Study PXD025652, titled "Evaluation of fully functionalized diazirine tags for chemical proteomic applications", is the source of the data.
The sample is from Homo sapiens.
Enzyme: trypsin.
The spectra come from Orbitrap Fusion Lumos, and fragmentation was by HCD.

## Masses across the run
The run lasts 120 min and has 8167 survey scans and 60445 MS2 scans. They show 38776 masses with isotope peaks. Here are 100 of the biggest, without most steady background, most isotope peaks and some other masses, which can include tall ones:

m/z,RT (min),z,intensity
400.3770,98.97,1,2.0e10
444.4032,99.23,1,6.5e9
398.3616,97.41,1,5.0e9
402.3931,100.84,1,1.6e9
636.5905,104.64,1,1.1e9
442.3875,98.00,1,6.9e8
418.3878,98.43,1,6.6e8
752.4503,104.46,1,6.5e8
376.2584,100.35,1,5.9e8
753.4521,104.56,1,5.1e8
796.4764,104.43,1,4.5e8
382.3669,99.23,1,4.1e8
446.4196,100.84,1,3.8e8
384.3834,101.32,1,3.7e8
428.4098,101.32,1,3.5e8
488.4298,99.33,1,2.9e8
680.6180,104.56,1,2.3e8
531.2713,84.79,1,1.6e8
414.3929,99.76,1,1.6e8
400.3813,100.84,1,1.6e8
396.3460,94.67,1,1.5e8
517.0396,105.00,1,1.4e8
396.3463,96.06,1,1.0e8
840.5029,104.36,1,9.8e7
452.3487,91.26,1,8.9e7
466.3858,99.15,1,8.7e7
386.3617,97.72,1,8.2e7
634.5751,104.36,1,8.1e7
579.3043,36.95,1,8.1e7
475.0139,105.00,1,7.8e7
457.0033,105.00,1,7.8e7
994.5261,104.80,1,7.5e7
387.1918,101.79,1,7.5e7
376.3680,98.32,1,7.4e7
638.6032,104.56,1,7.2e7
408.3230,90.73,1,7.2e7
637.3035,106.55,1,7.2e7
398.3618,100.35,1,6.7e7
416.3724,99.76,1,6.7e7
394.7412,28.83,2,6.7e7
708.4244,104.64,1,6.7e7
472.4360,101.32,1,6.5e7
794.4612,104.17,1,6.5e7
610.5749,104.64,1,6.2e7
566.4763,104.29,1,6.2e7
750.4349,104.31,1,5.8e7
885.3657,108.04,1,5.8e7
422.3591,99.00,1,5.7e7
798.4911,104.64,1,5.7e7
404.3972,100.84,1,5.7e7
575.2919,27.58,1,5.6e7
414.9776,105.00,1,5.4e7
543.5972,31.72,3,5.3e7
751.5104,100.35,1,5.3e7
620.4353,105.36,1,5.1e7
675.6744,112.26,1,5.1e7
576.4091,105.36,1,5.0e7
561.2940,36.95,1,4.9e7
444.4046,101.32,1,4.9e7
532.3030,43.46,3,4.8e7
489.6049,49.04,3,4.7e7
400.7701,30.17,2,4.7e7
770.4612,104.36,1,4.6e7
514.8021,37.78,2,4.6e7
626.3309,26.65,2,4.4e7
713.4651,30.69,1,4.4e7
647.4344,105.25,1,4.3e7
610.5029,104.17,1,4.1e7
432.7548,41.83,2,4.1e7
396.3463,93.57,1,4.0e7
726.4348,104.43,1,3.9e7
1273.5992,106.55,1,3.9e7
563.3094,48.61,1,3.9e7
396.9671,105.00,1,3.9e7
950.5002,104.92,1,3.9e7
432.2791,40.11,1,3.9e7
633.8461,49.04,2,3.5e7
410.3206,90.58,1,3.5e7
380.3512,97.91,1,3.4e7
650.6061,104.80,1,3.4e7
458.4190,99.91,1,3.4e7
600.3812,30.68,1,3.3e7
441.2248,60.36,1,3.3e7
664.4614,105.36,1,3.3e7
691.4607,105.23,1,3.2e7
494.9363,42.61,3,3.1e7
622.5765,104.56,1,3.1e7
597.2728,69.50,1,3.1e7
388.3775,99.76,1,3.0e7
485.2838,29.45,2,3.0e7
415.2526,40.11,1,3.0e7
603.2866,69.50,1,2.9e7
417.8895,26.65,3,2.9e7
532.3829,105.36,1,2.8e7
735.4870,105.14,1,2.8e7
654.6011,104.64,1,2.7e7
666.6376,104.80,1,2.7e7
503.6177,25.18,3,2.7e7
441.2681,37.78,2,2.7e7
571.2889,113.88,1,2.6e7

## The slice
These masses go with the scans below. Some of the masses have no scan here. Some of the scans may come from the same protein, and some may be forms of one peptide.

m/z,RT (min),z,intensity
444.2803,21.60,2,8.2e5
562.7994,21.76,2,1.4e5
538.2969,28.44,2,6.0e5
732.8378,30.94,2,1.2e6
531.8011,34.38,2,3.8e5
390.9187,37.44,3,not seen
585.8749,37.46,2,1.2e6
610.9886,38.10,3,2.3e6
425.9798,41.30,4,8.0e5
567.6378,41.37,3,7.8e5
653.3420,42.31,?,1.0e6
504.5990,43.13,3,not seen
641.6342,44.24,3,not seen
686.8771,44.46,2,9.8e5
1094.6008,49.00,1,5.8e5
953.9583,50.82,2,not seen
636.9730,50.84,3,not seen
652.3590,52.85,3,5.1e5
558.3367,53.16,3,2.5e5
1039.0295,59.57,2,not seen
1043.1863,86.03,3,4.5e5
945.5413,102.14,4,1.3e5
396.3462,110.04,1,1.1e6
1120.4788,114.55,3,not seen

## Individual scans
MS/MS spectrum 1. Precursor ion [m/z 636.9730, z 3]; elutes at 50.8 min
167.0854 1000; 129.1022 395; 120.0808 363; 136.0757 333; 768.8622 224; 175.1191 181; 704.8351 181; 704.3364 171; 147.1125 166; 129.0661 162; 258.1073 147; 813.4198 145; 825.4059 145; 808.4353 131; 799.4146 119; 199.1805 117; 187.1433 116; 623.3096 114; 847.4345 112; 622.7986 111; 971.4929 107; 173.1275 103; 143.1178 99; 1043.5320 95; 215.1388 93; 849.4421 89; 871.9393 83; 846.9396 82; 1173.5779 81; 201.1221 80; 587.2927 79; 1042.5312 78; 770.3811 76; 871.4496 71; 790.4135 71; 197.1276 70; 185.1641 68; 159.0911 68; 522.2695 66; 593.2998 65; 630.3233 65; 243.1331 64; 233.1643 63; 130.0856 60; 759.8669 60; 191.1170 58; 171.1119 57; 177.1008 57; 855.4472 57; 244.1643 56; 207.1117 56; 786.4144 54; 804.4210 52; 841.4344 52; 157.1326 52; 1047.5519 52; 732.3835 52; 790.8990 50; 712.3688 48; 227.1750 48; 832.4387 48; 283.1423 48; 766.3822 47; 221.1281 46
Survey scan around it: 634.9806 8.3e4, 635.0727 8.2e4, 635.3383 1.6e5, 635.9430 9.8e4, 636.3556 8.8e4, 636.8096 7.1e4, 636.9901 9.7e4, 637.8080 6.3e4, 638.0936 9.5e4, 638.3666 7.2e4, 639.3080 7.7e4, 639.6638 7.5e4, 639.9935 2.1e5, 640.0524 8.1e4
Fragment annotation: 175.1191: y1 +R, 522.2695: y4 +AFE, 593.2998: y5 +A, 808.4353: y7 +SK, 971.4929: y8 +Y, 1042.5312: y9 +A, 1173.5779: y10 +M, 587.2927: y10^2+, 622.7986: y11^2+ +A, 704.3364: y12^2+ +Y, 768.8622: y13^2+ +E, 825.4059: y14^2+ +I, 129.0661: b2 +GA, 258.1073: b3 +E, 790.4135: y7-H2O, 759.8669: y13-H2O^2+, 120.0808: immonium F, 136.0757: immonium Y, 704.8351: y12^2+ isotope, 1043.5320: y9 isotope
Proposed sequence: GAEIEYAMAYSKAAFER via the M+2 peak [almost certain, 99%]
From: Myeloid-derived growth factor (MYDGF, Q969H8)

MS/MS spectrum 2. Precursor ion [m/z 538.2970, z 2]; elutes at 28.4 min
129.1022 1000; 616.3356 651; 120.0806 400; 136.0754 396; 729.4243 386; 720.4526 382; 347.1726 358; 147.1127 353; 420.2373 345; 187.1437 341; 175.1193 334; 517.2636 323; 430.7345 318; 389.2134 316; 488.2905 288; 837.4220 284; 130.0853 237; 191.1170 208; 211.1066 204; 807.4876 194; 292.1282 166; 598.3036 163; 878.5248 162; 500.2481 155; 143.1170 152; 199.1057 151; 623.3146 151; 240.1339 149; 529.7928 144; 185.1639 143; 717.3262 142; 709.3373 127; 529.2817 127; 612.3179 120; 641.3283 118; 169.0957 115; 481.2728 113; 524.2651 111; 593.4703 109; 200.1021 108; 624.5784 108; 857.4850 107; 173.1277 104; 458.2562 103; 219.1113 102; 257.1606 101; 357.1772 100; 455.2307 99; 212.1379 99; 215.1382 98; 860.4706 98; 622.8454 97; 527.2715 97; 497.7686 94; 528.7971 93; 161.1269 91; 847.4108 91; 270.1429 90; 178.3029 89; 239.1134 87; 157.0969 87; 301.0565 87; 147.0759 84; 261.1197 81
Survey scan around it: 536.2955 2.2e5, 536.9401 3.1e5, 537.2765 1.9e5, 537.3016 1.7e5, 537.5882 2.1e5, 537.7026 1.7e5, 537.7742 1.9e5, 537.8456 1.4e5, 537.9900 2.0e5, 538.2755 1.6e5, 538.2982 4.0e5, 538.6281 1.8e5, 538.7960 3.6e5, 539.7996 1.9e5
Fragment annotation: 147.0759: y1 +Q, 261.1197: y3 +GG, 389.2134: y4 +K, 517.2636: y5 +Q, 616.3356: y6 +V, 729.4243: y7 +I, 857.4850: y8 +Q, 219.1113: b2 +FA, 347.1726: b3 +Q, 500.2481: y5-NH3, 191.1170: a2, 529.7928: precursor-NH3^2+, 120.0806: immonium F
Proposed sequence: FAQIVQKGGQ [almost certain, 99%]
From: Mitochondrial import inner membrane translocase subunit Tim8 B (TIMM8B, Q9Y5J9)

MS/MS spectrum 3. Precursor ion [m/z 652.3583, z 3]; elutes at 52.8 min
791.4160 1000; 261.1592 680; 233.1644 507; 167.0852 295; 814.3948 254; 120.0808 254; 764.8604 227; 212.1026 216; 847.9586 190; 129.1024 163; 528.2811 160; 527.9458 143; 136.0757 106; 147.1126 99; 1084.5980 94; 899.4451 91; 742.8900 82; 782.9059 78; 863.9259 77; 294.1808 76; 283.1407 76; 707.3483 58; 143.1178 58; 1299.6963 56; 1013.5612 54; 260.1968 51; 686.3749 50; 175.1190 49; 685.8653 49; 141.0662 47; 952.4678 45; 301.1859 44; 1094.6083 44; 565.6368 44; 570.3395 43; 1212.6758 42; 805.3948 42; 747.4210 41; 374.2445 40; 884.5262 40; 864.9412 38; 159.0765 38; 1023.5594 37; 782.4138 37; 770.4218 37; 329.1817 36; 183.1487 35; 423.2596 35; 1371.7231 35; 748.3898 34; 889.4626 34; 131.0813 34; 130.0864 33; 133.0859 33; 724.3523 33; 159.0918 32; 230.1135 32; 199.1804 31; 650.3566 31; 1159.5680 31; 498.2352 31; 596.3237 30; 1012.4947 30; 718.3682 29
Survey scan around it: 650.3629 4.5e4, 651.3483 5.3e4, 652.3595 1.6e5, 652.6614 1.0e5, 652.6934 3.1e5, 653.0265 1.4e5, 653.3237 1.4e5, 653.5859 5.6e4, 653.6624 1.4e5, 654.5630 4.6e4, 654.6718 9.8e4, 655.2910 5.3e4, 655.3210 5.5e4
Fragment annotation: 147.1126: y1 +K, 260.1968: y2 +L, 423.2596: y3 +Y, 884.5262: y7, 1013.5612: y8 +E, 1084.5980: y9 +A, 1212.6758: y10 +Q, 1299.6963: y11 +S, 650.3566: y11^2+, 685.8653: y12^2+ +A, 742.8900: y13^2+ +N, 791.4160: y14^2+ +P, 527.9458: y14^3+, 847.9586: y15^2+ +I, 261.1592: b2 +FL, 374.2445: b3 +I, 129.1024: y1-H2O, 130.0864: y1-NH3, 782.4138: y14-H2O^2+, 782.9059: y14-NH3^2+, 233.1644: a2, 131.0813: internal AS-CO, 141.0662: internal AS-H2O, 159.0765: internal AS, 212.1026: internal PN, 283.1407: internal PNA, 120.0808: immonium F, 136.0757: immonium Y, 528.2811: y14^3+ isotope
Proposed sequence: FLIPNASQAESKVFYLK [almost certain, 99%]
From: 14-3-3 protein zeta/delta (YWHAZ, P63104)

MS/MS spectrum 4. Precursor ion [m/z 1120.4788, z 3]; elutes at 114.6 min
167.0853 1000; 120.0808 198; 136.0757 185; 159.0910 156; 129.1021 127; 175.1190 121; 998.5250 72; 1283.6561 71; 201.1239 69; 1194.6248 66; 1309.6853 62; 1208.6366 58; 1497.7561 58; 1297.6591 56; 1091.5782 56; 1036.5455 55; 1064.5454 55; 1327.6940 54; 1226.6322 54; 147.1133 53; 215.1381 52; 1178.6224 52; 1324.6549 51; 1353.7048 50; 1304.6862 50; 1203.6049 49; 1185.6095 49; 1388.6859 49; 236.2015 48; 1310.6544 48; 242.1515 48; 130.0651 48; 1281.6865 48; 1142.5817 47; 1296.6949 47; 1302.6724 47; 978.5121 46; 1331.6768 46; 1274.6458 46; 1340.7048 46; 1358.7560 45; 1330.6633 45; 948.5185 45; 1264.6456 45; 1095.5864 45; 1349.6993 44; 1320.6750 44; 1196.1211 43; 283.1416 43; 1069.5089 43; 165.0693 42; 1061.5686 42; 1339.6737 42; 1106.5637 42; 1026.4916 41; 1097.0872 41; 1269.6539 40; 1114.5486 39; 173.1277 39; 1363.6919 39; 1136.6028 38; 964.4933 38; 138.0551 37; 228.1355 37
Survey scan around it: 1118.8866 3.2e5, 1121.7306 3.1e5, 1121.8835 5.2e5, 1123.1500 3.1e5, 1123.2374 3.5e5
Fragment annotation: -
Proposed sequence: no peptide assigned

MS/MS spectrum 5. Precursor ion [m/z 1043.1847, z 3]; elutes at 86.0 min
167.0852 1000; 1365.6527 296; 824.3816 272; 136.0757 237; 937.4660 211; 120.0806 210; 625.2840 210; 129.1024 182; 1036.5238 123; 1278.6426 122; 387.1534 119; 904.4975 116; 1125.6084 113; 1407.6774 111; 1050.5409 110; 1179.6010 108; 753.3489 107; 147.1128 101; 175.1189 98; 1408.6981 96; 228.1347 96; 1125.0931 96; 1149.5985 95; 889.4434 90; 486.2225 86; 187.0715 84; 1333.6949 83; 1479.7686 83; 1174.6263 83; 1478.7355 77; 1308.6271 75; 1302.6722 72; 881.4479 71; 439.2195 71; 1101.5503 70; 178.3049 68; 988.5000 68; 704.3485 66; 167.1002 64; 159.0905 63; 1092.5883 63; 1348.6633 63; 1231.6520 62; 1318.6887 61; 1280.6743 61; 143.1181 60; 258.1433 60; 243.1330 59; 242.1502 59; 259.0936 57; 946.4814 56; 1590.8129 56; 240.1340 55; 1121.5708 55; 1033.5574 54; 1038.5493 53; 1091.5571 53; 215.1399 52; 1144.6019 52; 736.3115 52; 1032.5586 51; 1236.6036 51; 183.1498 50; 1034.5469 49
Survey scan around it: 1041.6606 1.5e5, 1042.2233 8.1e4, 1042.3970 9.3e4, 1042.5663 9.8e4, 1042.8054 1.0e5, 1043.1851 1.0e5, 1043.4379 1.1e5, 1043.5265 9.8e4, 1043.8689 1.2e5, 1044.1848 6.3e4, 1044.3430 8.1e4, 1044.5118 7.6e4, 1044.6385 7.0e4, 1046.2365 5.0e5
Fragment annotation: 147.1128: y1 +K, 439.2195: y3 +YE, 625.2840: y5 +GE, 753.3489: y6 +Q, 824.3816: y7 +A, 937.4660: y8 +L, 1050.5409: y9 +L, 1179.6010: y10 +E, 1308.6271: y11 +E, 1365.6527: y12 +G, 1478.7355: y13 +L, 187.0715: b2 +DA, 387.1534: b4 +EA, 486.2225: b5 +V, 889.4434: b8 +QKF, 1036.5238: b9 +F, 1149.5985: b10 +L, 1278.6426: b11 +E, 1407.6774: b12 +E, 704.3485: b12^2+, 881.4479: b15^2+ +IQL, 129.1024: y1-H2O, 258.1433: y2-H2O, 736.3115: y6-NH3, 215.1399: internal LE-CO, 228.1347: internal VQ, 242.1502: internal IQ, 243.1330: internal LE, 259.0936: internal EE, 120.0806: immonium F, 136.0757: immonium Y
Proposed sequence: DAEAVQKFFLEEIQLGEELLAQGEYEK via the M+1 peak [highly likely, 95%]
From: Mitochondrial import receptor subunit TOM20 homolog (TOMM20, Q15388)

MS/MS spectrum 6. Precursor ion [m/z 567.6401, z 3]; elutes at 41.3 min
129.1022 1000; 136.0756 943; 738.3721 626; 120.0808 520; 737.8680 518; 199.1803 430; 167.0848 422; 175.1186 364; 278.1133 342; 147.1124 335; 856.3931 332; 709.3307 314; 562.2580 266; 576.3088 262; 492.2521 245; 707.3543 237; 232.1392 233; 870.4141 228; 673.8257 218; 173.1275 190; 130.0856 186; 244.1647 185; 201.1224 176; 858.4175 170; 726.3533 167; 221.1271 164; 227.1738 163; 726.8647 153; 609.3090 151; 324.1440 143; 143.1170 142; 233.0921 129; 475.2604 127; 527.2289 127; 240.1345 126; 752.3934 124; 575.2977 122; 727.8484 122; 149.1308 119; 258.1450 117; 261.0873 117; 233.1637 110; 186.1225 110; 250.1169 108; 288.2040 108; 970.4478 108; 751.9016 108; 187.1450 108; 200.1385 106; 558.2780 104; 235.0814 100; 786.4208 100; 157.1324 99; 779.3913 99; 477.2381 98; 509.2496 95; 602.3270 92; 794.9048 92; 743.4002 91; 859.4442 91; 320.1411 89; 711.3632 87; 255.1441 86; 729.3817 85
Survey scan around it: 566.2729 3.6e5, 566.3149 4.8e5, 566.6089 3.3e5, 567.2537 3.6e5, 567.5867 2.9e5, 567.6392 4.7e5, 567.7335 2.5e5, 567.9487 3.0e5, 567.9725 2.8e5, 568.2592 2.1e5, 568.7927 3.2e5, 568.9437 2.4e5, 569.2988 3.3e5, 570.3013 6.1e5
Fragment annotation: 175.1186: y1 +R, 232.1392: y2 +G, 475.2604: y4 +KD, 576.3088: y5 +T, 707.3543: y6 +M, 870.4141: y7 +Y, 492.2521: y8^2+ +I, 609.3090: y10^2+ +FS, 673.8257: y11^2+ +E, 737.8680: y12^2+ +K, 227.1738: b2 +LI, 726.8647: b12-NH3^2+, 199.1803: a2, 120.0808: immonium F, 136.0756: immonium Y, 738.3721: y12^2+ isotope
Proposed sequence: LIKEFSIYMTKDGR [almost certain, 99%]
From: Aspartate aminotransferase, mitochondrial (GOT2, P00505)

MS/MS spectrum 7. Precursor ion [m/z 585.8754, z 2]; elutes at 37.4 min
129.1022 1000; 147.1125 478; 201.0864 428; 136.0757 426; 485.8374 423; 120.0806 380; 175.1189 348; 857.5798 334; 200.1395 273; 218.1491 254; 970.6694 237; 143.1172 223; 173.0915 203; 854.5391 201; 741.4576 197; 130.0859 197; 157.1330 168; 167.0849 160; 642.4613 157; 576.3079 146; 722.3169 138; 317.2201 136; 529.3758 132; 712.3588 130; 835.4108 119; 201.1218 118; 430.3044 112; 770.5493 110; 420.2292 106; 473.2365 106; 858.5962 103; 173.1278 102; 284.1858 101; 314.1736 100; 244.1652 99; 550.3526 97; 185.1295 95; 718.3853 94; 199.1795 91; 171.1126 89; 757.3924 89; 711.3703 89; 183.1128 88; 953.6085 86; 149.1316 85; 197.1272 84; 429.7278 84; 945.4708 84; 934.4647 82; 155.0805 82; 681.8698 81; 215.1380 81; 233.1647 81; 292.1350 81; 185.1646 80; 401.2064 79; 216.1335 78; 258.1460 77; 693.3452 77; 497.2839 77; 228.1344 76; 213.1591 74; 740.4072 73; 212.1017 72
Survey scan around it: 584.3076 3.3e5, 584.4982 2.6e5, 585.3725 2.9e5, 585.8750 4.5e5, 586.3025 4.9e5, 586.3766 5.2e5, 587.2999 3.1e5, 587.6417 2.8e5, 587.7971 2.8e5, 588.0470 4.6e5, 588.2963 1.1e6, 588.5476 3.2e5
Fragment annotation: 147.1125: y1 +K, 218.1491: y2 +A, 317.2201: y3 +V, 430.3044: y4 +I, 529.3758: y5 +V, 642.4613: y6 +L, 770.5493: y7 +K, 857.5798: y8 +S, 970.6694: y9 +L, 485.8374: y9^2+, 550.3526: y10^2+ +E, 201.0864: b2 +AE, 314.1736: b3 +L, 401.2064: b4 +S, 741.4576: b7 +KLV, 854.5391: b8 +I, 953.6085: b9 +V, 129.1022: y1-H2O, 130.0859: y1-NH3, 200.1395: y2-H2O, 201.1218: y2-NH3, 173.0915: a2
Proposed sequence: AELSKLVIVAK [almost certain, 99%]
From: Myeloid-derived growth factor (MYDGF, Q969H8)

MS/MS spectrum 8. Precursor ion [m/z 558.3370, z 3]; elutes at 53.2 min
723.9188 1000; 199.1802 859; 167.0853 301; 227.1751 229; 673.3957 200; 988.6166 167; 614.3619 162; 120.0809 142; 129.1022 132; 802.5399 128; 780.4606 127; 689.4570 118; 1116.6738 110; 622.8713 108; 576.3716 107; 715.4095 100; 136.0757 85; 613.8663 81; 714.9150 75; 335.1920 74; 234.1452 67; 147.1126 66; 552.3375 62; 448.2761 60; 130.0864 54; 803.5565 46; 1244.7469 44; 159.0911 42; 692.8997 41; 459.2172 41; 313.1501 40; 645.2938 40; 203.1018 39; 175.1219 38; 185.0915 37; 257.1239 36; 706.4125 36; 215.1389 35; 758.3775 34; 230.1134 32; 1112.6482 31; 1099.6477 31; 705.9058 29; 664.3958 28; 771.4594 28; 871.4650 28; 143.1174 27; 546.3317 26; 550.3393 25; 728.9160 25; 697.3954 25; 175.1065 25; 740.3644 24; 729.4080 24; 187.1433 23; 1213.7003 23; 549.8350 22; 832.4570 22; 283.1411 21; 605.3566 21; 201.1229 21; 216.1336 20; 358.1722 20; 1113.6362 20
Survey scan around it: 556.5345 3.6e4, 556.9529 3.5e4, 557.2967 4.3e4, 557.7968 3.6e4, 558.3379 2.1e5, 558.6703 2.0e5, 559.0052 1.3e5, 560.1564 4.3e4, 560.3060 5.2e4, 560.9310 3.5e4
Fragment annotation: 147.1126: y1 +K, 234.1452: y2 +S, 335.1920: y3 +T, 448.2761: y4 +L, 576.3716: y5 +K, 689.4570: y6 +I, 802.5399: y7 +L, 988.6166: y8 +W, 1116.6738: y9 +Q, 622.8713: y10^2+ +Q, 673.3957: y11^2+ +T, 723.9188: y12^2+ +T, 780.4606: y13^2+ +I, 227.1751: b2 +LI, 871.4650: b7, 129.1022: y1-H2O, 130.0864: y1-NH3, 216.1336: y2-H2O, 1099.6477: y9-NH3, 549.8350: y9-H2O^2+, 613.8663: y10-H2O^2+, 614.3619: y10-NH3^2+, 664.3958: y11-H2O^2+, 714.9150: y12-H2O^2+, 715.4095: y12-NH3^2+, 771.4594: y13-H2O^2+, 199.1802: a2, 552.3375: precursor-H2O^3+, 175.1065: internal TT-CO, 185.0915: internal TT-H2O, 187.1433: internal IT-CO, 203.1018: internal TT, 215.1389: internal IT, 230.1134: internal TQ, 257.1239: internal QQ, 358.1722: internal TQQ, 459.2172: internal TTQQ, 159.0911: immonium W, 550.3393: y9-H2O^2+ isotope
Proposed sequence: LITTQQWLIKLTSK [almost certain, 99%]
From: ATP synthase F(0) complex subunit a (MT-ATP6, P00846)

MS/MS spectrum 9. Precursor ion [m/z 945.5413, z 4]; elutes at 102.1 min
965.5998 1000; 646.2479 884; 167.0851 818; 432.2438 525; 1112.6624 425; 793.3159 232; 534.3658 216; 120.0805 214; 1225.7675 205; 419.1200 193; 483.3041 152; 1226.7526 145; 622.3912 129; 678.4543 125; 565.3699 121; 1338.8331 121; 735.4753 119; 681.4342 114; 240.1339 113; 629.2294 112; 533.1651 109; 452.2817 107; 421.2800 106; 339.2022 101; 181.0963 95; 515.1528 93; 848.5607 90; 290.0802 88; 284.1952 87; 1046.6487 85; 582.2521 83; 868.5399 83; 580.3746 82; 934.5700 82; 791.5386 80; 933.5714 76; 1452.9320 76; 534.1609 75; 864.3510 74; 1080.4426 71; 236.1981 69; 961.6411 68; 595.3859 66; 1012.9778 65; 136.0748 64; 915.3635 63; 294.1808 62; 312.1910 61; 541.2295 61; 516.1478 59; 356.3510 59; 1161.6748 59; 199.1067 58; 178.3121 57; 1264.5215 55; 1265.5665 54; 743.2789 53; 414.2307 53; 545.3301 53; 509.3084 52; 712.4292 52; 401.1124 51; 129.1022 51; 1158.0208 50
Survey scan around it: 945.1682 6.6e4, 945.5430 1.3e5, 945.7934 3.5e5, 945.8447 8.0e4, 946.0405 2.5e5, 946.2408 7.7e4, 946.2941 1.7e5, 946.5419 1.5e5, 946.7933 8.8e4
Fragment annotation: 432.2438: y4, 545.3301: y5 +I, 868.5399: y8 +PLL, 965.5998: y9 +P, 483.3041: y9^2+, 1112.6624: y10 +F, 1338.8331: y12 +IL, 290.0802: b2 +(+27.99)-M(+15.99)N, 419.1200: b3 +E, 533.1651: b4 +N, 646.2479: b5 +L, 793.3159: b6 +F, 864.3510: b7 +A, 129.1022: y1-H2O, 414.2307: y4-H2O, 401.1124: b3-H2O, 515.1528: b4-H2O, 582.2521: b5-CH4SO, 629.2294: b5-NH3, 1080.4426: b9-H2O, 181.0963: internal PT-H2O, 199.1067: internal PT, 240.1339: internal PAA, 284.1952: internal ILG, 294.1808: internal PTI-H2O, 312.1910: internal PTI, 339.2022: internal GLPA, 421.2800: internal PPLL, 452.2817: internal PAAVL, 534.3658: internal PPLLI, 565.3699: internal PAAVLI, 120.0805: immonium F
Proposed sequence: (+27.99)-M(+15.99)NENLFASFIAPTILGLPAAVLIILFPPLLIPTSK [less likely, 35%]
From: ATP synthase F(0) complex subunit a (MT-ATP6, P00846), if the peptide is right

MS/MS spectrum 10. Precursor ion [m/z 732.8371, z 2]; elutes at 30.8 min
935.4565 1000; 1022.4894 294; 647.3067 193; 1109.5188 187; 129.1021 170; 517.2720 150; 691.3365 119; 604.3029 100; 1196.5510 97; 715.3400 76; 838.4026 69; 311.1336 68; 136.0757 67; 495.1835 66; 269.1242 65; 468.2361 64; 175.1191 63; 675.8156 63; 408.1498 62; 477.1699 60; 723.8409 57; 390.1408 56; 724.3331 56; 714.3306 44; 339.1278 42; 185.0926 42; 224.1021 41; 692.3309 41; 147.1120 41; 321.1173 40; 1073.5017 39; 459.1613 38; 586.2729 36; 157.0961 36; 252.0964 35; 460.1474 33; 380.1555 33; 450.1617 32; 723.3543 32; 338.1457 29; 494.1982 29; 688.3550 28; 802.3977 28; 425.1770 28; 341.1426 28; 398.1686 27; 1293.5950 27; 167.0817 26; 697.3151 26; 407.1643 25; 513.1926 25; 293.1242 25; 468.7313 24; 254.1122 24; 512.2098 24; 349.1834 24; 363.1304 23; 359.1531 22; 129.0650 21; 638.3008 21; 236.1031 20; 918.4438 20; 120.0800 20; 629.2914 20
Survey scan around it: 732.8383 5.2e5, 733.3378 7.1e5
Fragment annotation: 175.1191: y1 +R, 349.1834: y3 +SS, 517.2720: y5 +PA, 604.3029: y6 +S, 691.3365: y7 +S, 838.4026: y8 +F, 935.4565: y9 +P, 468.2361: y9^2+, 1022.4894: y10 +S, 1109.5188: y11 +S, 1196.5510: y12 +S, 1293.5950: y13 +P, 647.3067: y13^2+, 675.8156: y14^2+ +G, 269.1242: b3 +NGP, 638.3008: y13-H2O^2+, 252.0964: b3-NH3, 338.1457: b4-H2O, 339.1278: b4-NH3, 425.1770: b5-H2O, 512.2098: b6-H2O, 513.1926: b6-NH3, 157.0961: internal PS-CO, 167.0817: internal PS-H2O, 185.0926: internal PS, 359.1531: internal PSSS, 120.0800: immonium F
Proposed sequence: NGPSSSPFSSPASSR [almost certain, 99%]
From: Nuclear envelope pore membrane protein POM 121 (POM121, Q96HA1) (or a close relative)

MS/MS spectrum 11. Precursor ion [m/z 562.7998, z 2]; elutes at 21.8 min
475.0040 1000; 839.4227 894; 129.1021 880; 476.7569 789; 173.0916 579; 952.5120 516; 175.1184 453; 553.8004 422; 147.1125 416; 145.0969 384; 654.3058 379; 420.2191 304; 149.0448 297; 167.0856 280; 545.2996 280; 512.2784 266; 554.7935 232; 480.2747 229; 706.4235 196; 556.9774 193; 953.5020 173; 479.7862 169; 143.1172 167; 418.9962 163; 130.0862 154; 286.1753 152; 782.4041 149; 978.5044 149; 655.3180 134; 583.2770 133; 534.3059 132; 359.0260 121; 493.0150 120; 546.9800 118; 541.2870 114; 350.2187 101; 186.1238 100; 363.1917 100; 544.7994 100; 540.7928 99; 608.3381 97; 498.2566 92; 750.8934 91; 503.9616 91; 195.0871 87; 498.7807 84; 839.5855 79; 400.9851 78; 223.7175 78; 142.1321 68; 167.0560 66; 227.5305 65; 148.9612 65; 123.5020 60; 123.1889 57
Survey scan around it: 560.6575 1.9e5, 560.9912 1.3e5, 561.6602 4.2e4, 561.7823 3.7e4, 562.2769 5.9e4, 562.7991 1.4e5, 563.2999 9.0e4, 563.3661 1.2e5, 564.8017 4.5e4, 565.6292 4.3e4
Fragment annotation: 147.1125: y1 +K, 363.1917: y3 +TD, 583.2770: y5 +GY, 654.3058: y6 +A, 782.4041: y7 +K, 839.4227: y8 +G, 420.2191: y8^2+, 952.5120: y9 +I, 476.7569: y9^2+, 512.2784: y10^2+ +A, 173.0916: b2 +TA, 286.1753: b3 +I, 978.5044: b10, 129.1021: y1-H2O, 130.0862: y1-NH3, 145.0969: a2, 553.8004: precursor-H2O^2+, 186.1238: internal GK
Proposed sequence: TAIGKAGYTDK [almost certain, 99%]
From: Alpha-enolase (ENO1, P06733)

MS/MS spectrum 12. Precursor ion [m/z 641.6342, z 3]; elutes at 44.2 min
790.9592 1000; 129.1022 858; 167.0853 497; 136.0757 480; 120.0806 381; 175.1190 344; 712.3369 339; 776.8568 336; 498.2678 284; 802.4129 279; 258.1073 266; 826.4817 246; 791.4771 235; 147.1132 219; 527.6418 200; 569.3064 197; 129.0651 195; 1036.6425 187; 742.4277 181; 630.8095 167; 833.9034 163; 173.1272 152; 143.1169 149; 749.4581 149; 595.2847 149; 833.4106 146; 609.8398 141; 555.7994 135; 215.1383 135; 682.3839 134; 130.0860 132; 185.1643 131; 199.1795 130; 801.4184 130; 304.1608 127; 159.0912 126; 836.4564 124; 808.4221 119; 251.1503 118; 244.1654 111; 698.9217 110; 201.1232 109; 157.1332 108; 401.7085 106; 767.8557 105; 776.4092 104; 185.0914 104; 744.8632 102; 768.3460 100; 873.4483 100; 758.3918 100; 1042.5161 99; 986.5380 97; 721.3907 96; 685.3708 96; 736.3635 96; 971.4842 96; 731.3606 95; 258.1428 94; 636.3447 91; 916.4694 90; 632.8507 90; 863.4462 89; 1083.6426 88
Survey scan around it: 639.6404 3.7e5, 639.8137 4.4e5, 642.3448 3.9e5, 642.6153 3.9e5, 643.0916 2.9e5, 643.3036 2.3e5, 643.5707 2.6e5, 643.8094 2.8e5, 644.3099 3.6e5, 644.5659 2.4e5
Fragment annotation: 175.1190: y1 +R, 304.1608: y2 +E, 721.3907: y6, 808.4221: y7 +S, 971.4842: y8 +Y, 1042.5161: y9 +A, 595.2847: y10^2+ +M(+15.99), 630.8095: y11^2+ +A, 712.3369: y12^2+ +Y, 776.8568: y13^2+ +E, 833.4106: y14^2+ +I, 129.0651: b2 +GA, 258.1073: b3 +E, 767.8557: y13-H2O^2+, 768.3460: y13-NH3^2+, 120.0806: immonium F, 136.0757: immonium Y
Proposed sequence: GAEIEYAM(+15.99)AYSKAAFER [almost certain, 99%]
From: Myeloid-derived growth factor (MYDGF, Q969H8)

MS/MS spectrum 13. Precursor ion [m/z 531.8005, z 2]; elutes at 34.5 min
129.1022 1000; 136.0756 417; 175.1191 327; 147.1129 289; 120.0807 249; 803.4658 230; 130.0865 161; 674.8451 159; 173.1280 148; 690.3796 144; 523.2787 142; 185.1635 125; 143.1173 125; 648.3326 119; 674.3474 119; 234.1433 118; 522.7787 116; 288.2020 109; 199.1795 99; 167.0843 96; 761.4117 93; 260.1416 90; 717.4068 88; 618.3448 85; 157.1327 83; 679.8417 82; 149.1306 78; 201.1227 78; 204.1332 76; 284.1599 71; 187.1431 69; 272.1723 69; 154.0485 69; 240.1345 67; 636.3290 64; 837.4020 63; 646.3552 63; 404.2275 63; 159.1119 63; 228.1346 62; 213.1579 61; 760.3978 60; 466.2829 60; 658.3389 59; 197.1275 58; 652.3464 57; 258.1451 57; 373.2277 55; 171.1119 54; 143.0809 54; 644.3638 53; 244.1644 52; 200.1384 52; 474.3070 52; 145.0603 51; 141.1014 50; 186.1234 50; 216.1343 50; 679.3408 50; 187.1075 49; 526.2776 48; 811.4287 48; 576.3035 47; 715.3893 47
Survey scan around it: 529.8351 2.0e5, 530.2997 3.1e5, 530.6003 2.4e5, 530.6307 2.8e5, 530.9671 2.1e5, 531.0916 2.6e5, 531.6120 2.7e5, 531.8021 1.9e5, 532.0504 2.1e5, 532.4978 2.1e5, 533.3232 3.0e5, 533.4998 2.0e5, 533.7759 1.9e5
Fragment annotation: 175.1191: y1 +R, 288.2020: y2 +L, 474.3070: y4 +SV, 690.3796: y6 +TD, 803.4658: y7 +L, 466.2829: y8^2+ +K, 260.1416: b2 +MK, 373.2277: b3 +L
Proposed sequence: MKLTDSVLR [almost certain, 99%]
From: WD repeat-containing protein 82 (WDR82, Q6UXN9)

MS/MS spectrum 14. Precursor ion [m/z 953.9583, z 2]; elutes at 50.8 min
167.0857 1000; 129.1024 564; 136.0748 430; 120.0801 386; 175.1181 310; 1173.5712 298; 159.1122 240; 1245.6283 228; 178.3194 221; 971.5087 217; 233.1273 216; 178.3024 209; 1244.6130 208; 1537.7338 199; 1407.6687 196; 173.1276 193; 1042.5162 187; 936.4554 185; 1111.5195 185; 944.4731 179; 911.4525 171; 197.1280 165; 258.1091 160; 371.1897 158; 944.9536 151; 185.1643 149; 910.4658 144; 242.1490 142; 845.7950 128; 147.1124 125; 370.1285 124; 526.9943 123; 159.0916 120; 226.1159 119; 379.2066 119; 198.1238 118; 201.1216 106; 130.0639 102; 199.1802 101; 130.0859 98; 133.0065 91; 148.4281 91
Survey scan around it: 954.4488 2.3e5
Against scan 12, this peptide measures about 15.98 Da lighter. Shared peaks include that scan's b3, y1 and y9.
Fragment annotation: 175.1181: y1 +R, 971.5087: y8, 1042.5162: y9 +A, 1173.5712: y10 +M, 1244.6130: y11 +A, 1407.6687: y12 +Y, 258.1091: b3 +GAE, 371.1897: b4 +I, 944.9536: precursor-H2O^2+, 120.0801: immonium F, 136.0748: immonium Y
Proposed sequence: GAEIEYAMAYSKAAFER [highly likely, 90%]
From: Myeloid-derived growth factor (MYDGF, Q969H8)

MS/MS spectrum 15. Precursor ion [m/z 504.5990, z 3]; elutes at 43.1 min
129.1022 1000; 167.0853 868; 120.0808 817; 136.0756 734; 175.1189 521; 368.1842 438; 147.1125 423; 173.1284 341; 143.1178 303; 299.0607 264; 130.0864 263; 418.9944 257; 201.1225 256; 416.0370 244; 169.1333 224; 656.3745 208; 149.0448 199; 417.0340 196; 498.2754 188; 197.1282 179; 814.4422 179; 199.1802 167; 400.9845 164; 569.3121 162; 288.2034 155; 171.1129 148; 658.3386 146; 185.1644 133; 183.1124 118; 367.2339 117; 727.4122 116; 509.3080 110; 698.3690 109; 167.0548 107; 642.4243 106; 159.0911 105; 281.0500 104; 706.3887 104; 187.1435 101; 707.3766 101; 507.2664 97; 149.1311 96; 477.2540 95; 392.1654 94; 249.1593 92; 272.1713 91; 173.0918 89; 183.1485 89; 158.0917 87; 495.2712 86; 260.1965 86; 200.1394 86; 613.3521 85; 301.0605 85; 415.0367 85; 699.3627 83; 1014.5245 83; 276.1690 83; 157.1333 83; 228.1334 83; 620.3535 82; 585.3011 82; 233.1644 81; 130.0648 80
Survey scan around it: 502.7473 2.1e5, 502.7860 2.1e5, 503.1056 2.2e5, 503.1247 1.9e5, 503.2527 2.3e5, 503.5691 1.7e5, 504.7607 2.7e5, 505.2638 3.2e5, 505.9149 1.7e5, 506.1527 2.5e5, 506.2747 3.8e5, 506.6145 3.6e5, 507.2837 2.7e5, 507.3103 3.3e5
Fragment annotation: 147.1125: y1 +K, 509.3080: y4 +SFK, 656.3745: y5 +F, 727.4122: y6 +A, 814.4422: y7 +S, 1014.5245: y9 +AE, 658.3386: y12^2+ +AVM, 197.1282: b2 +PV, 367.2339: b4 +AV, 498.2754: b5 +M, 569.3121: b6 +A, 129.1022: y1-H2O, 130.0864: y1-NH3, 699.3627: y13-NH3^2+, 169.1333: a2, 120.0808: immonium F
Proposed sequence: PVAVMAESAFSFKK [almost certain, 99%]
From: COP9 signalosome complex subunit 8 (COPS8, Q99627)

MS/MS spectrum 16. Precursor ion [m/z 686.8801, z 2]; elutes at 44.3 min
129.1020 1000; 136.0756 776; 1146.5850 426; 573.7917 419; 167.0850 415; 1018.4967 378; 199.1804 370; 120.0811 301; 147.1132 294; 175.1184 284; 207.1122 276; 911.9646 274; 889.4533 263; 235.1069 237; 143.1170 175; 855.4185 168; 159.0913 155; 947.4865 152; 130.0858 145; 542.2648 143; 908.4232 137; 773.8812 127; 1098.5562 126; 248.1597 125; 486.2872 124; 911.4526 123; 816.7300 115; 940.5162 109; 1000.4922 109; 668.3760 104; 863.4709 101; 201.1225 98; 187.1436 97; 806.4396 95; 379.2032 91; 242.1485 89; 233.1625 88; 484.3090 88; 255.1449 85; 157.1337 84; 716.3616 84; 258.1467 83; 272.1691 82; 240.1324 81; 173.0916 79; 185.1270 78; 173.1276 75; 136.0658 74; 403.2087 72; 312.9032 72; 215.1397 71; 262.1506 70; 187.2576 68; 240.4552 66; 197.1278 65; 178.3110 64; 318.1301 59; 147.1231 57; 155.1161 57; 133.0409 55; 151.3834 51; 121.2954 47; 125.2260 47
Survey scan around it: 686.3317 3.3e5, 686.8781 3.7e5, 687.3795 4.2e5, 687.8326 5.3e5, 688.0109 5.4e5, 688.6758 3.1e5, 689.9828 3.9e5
Relative to scan 6, this peptide measures about 328.15 Da lighter. Shifted by that mass, divided by the ion's charge: that scan's y4 to 147.1132 (y1 here), y5 to 248.1597 (y2 here), y6 to 379.2032 (y3 here), y7 to 542.2648 (y4 here), y12^2+ to 573.7917 (y9^2+ here).
Fragment annotation: 147.1132: y1 +K, 248.1597: y2 +T, 379.2032: y3 +M, 542.2648: y4 +Y, 889.4533: y7 +FSI, 1018.4967: y8 +E, 1146.5850: y9 +K, 573.7917: y9^2+, 484.3090: b4, 129.1020: y1-H2O, 130.0858: y1-NH3, 1000.4922: y8-H2O, 199.1804: a2, 120.0811: immonium F, 136.0756: immonium Y
Proposed sequence: LIKEFSIYMTK [almost certain, 99%]
From: Aspartate aminotransferase, mitochondrial (GOT2, P00505)

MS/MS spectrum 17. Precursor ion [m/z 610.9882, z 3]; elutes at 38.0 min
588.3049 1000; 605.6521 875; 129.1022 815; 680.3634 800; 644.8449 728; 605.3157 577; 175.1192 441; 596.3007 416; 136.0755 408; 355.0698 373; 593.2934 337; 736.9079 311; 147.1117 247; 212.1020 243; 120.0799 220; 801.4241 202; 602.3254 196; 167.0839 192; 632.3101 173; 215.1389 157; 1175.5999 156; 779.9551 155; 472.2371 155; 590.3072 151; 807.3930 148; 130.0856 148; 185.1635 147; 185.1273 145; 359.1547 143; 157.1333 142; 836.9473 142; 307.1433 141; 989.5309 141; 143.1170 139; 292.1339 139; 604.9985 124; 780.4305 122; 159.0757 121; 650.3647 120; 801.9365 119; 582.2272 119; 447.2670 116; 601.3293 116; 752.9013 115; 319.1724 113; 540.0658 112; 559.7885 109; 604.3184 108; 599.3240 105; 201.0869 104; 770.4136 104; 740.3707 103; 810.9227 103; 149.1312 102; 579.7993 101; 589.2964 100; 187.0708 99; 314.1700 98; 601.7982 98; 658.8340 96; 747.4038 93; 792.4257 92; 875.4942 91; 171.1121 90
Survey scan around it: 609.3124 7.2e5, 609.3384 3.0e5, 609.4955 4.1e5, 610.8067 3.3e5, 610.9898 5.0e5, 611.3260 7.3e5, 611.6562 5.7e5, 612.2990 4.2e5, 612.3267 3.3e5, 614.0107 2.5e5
Fragment annotation: 175.1192: y1 +R, 319.1724: y3 +SG, 447.2670: y4 +K, 875.4942: y8, 989.5309: y9 +N, 559.7885: y10^2+ +E, 1175.5999: y11 +G, 588.3049: y11^2+, 644.8449: y12^2+ +L, 680.3634: y13^2+ +A, 736.9079: y14^2+ +L, 801.4241: y15^2+ +E, 836.9473: y16^2+ +A, 159.0757: b2 +AS, 359.1547: b4 +AE, 472.2371: b5 +L, 579.7993: y11-NH3^2+, 792.4257: y15-H2O^2+, 212.1020: b3-H2O, 605.3157: precursor-NH3^3+, 143.1170: internal LG-CO, 157.1333: internal LA-CO, 171.1121: internal LG, 185.1273: internal LA, 187.0708: internal GE, 201.0869: internal AE, 314.1700: internal AEL, 605.6521: precursor-NH3^3+ isotope
Proposed sequence: ASAELALGENSEVLKSGR [almost certain, 99%]
From: Aspartate aminotransferase, mitochondrial (GOT2, P00505)

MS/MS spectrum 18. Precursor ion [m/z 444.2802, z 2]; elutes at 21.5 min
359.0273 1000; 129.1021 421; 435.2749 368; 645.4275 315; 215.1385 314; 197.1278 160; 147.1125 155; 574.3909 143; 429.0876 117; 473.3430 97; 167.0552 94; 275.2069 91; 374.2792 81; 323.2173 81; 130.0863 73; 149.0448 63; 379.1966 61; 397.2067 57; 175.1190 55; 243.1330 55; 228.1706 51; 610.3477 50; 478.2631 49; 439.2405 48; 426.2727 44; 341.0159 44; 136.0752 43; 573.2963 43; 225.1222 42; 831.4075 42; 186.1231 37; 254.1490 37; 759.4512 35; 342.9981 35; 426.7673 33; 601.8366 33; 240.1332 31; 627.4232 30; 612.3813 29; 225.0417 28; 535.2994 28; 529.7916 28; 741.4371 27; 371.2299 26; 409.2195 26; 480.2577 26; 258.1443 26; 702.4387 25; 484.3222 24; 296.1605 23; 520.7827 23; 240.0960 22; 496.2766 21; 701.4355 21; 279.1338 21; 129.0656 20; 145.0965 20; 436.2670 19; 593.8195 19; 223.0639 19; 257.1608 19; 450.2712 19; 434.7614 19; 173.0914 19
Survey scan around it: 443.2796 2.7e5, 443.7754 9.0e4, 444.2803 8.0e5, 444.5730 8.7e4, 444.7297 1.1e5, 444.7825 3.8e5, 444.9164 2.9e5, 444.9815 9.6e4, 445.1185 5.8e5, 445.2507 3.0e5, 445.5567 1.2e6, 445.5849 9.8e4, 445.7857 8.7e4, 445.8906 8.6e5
Fragment annotation: 147.1125: y1 +K, 275.2069: y2 +K, 374.2792: y3 +V, 473.3430: y4 +V, 574.3909: y5 +T, 645.4275: y6 +A, 323.2173: y6^2+, 243.1330: b2 +EI, 371.2299: b7^2+, 129.1021: y1-H2O, 130.0863: y1-NH3, 627.4232: y6-H2O, 225.1222: b2-H2O, 296.1605: b3-H2O, 397.2067: b4-H2O, 496.2766: b5-H2O, 215.1385: a2, 435.2749: precursor-H2O^2+
Proposed sequence: EIATVVKK [almost certain, 99%]
From: Aspartate aminotransferase, mitochondrial (GOT2, P00505)

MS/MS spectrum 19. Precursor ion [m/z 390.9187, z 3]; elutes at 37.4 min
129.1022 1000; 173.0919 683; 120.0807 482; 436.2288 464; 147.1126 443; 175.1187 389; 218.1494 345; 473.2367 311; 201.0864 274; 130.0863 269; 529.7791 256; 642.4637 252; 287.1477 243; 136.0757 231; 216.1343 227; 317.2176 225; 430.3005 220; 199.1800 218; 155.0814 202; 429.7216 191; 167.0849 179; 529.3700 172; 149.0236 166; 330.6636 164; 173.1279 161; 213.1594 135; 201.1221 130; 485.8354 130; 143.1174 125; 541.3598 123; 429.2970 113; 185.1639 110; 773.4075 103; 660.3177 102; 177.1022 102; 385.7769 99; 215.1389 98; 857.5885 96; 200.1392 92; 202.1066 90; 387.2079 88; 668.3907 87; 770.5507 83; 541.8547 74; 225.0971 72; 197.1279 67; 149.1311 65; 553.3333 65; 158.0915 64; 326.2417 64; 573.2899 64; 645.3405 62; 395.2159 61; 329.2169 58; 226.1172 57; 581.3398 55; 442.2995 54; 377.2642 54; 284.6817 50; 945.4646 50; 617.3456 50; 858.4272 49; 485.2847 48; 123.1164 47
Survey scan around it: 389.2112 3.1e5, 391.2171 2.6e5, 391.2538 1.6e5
The same neutral mass as scan 7, at another charge and at about the same time. Recurring here: scan 7's y1, y2, y3, y4, y5, y7, y8 and y9^2+.
Fragment annotation: 147.1126: y1 +K, 218.1494: y2 +A, 317.2176: y3 +V, 430.3005: y4 +I, 529.3700: y5 +V, 770.5507: y7 +KL, 385.7769: y7^2+, 857.5885: y8 +S, 429.2970: y8^2+, 485.8354: y9^2+ +L, 201.0864: b2 +AE, 129.1022: y1-H2O, 130.0863: y1-NH3, 200.1392: y2-H2O, 201.1221: y2-NH3, 377.2642: y7-NH3^2+, 173.0919: a2, 326.2417: internal LVI, 329.2169: internal LSK, 442.2995: internal LSKL
Proposed sequence: AELSKLVIVAK [almost certain, 99%]
From: Myeloid-derived growth factor (MYDGF, Q969H8)

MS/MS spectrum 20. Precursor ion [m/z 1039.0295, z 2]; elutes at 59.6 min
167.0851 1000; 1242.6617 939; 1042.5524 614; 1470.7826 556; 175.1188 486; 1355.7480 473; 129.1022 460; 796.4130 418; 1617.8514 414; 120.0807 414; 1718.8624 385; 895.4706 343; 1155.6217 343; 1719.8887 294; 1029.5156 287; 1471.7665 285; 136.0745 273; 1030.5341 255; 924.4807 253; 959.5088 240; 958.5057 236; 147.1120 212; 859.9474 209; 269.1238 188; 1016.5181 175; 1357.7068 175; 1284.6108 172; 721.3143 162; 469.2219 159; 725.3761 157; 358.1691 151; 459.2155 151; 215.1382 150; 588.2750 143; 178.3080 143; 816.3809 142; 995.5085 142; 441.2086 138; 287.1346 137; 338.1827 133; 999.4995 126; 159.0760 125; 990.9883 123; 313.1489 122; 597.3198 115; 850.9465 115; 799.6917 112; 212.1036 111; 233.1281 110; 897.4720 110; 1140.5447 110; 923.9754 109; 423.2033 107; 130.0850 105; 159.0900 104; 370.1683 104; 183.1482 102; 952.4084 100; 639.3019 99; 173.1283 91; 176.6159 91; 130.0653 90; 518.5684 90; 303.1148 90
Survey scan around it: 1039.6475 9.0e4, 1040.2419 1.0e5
Fragment annotation: 175.1188: y1 +R, 338.1827: y2 +Y, 469.2219: y3 +M, 597.3198: y4 +K, 725.3761: y5 +Q, 796.4130: y6 +A, 895.4706: y7 +V, 1042.5524: y8 +F, 1155.6217: y9 +L, 1242.6617: y10 +S, 1355.7480: y11 +L, 1470.7826: y12 +D, 1617.8514: y13 +F, 1718.8624: y14 +T, 859.9474: y14^2+, 923.9754: y16^2+ +GA, 959.5088: y17^2+ +A, 159.0760: b2 +SA, 287.1346: b4 +AG, 358.1691: b5 +A, 459.2155: b6 +T, 721.3143: b8 +FD, 850.9465: y14-H2O^2+, 212.1036: b3-H2O, 269.1238: b4-H2O, 441.2086: b6-H2O, 588.2750: b7-H2O, 816.3809: b9-H2O, 1016.5181: b11-H2O, 1029.5156: precursor-H2O^2+, 423.2033: internal KMY, 120.0807: immonium F, 136.0745: immonium Y, 924.4807: y16^2+ isotope
Proposed sequence: SAAGATFDLSLFVAQKMYR via the M+1 peak [almost certain, 99%]
From: Mitochondrial import receptor subunit TOM22 homolog (TOMM22, Q9NS69)

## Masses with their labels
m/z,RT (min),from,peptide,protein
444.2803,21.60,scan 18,EIATVVKK,GOT2
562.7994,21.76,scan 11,TAIGKAGYTDK,ENO1
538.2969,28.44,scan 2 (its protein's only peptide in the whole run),FAQIVQKGGQ,TIMM8B (rests on one peptide)
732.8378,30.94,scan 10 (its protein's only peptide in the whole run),NGPSSSPFSSPASSR,POM121 (or a close relative) (rests on one peptide)
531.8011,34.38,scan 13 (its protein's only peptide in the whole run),MKLTDSVLR,WDR82 (rests on one peptide)
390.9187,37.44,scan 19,AELSKLVIVAK,MYDGF
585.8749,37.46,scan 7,AELSKLVIVAK,MYDGF
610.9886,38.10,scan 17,ASAELALGENSEVLKSGR,GOT2
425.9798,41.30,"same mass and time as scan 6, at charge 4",LIKEFSIYMTKDGR,GOT2
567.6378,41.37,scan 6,LIKEFSIYMTKDGR,GOT2
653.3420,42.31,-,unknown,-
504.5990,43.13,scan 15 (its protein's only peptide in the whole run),PVAVMAESAFSFKK,COPS8 (rests on one peptide)
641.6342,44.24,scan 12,GAEIEYAM(+15.99)AYSKAAFER,MYDGF
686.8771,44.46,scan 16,LIKEFSIYMTK,GOT2
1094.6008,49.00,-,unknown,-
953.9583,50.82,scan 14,GAEIEYAMAYSKAAFER,MYDGF
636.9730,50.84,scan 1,GAEIEYAMAYSKAAFER via the M+2 peak,MYDGF
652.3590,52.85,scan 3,FLIPNASQAESKVFYLK,YWHAZ
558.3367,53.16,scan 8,LITTQQWLIKLTSK,MT-ATP6
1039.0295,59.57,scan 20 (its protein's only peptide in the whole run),SAAGATFDLSLFVAQKMYR via the M+1 peak,TOMM22 (rests on one peptide)
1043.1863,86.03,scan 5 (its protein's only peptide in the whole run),DAEAVQKFFLEEIQLGEELLAQGEYEK via the M+1 peak,TOMM20 (rests on one peptide)
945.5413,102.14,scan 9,(+27.99)-M(+15.99)NENLFASFIAPTILGLPAAVLIILFPPLLIPTSK (only a guess),"MT-ATP6, if the peptide is right"
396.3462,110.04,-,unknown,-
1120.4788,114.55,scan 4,unknown,-

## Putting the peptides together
- Scans 1, 7, 12, 14 and 19: 2 peptides of Myeloid-derived growth factor (MYDGF, Q969H8). These scans cover residues 114-130 and 157-167 of its 173 residues.
- Scans 6, 16, 17 and 18: 4 peptides of Aspartate aminotransferase, mitochondrial (GOT2, P00505). These scans cover residues 108-125, 228-235 and 394-407 of its 430 residues.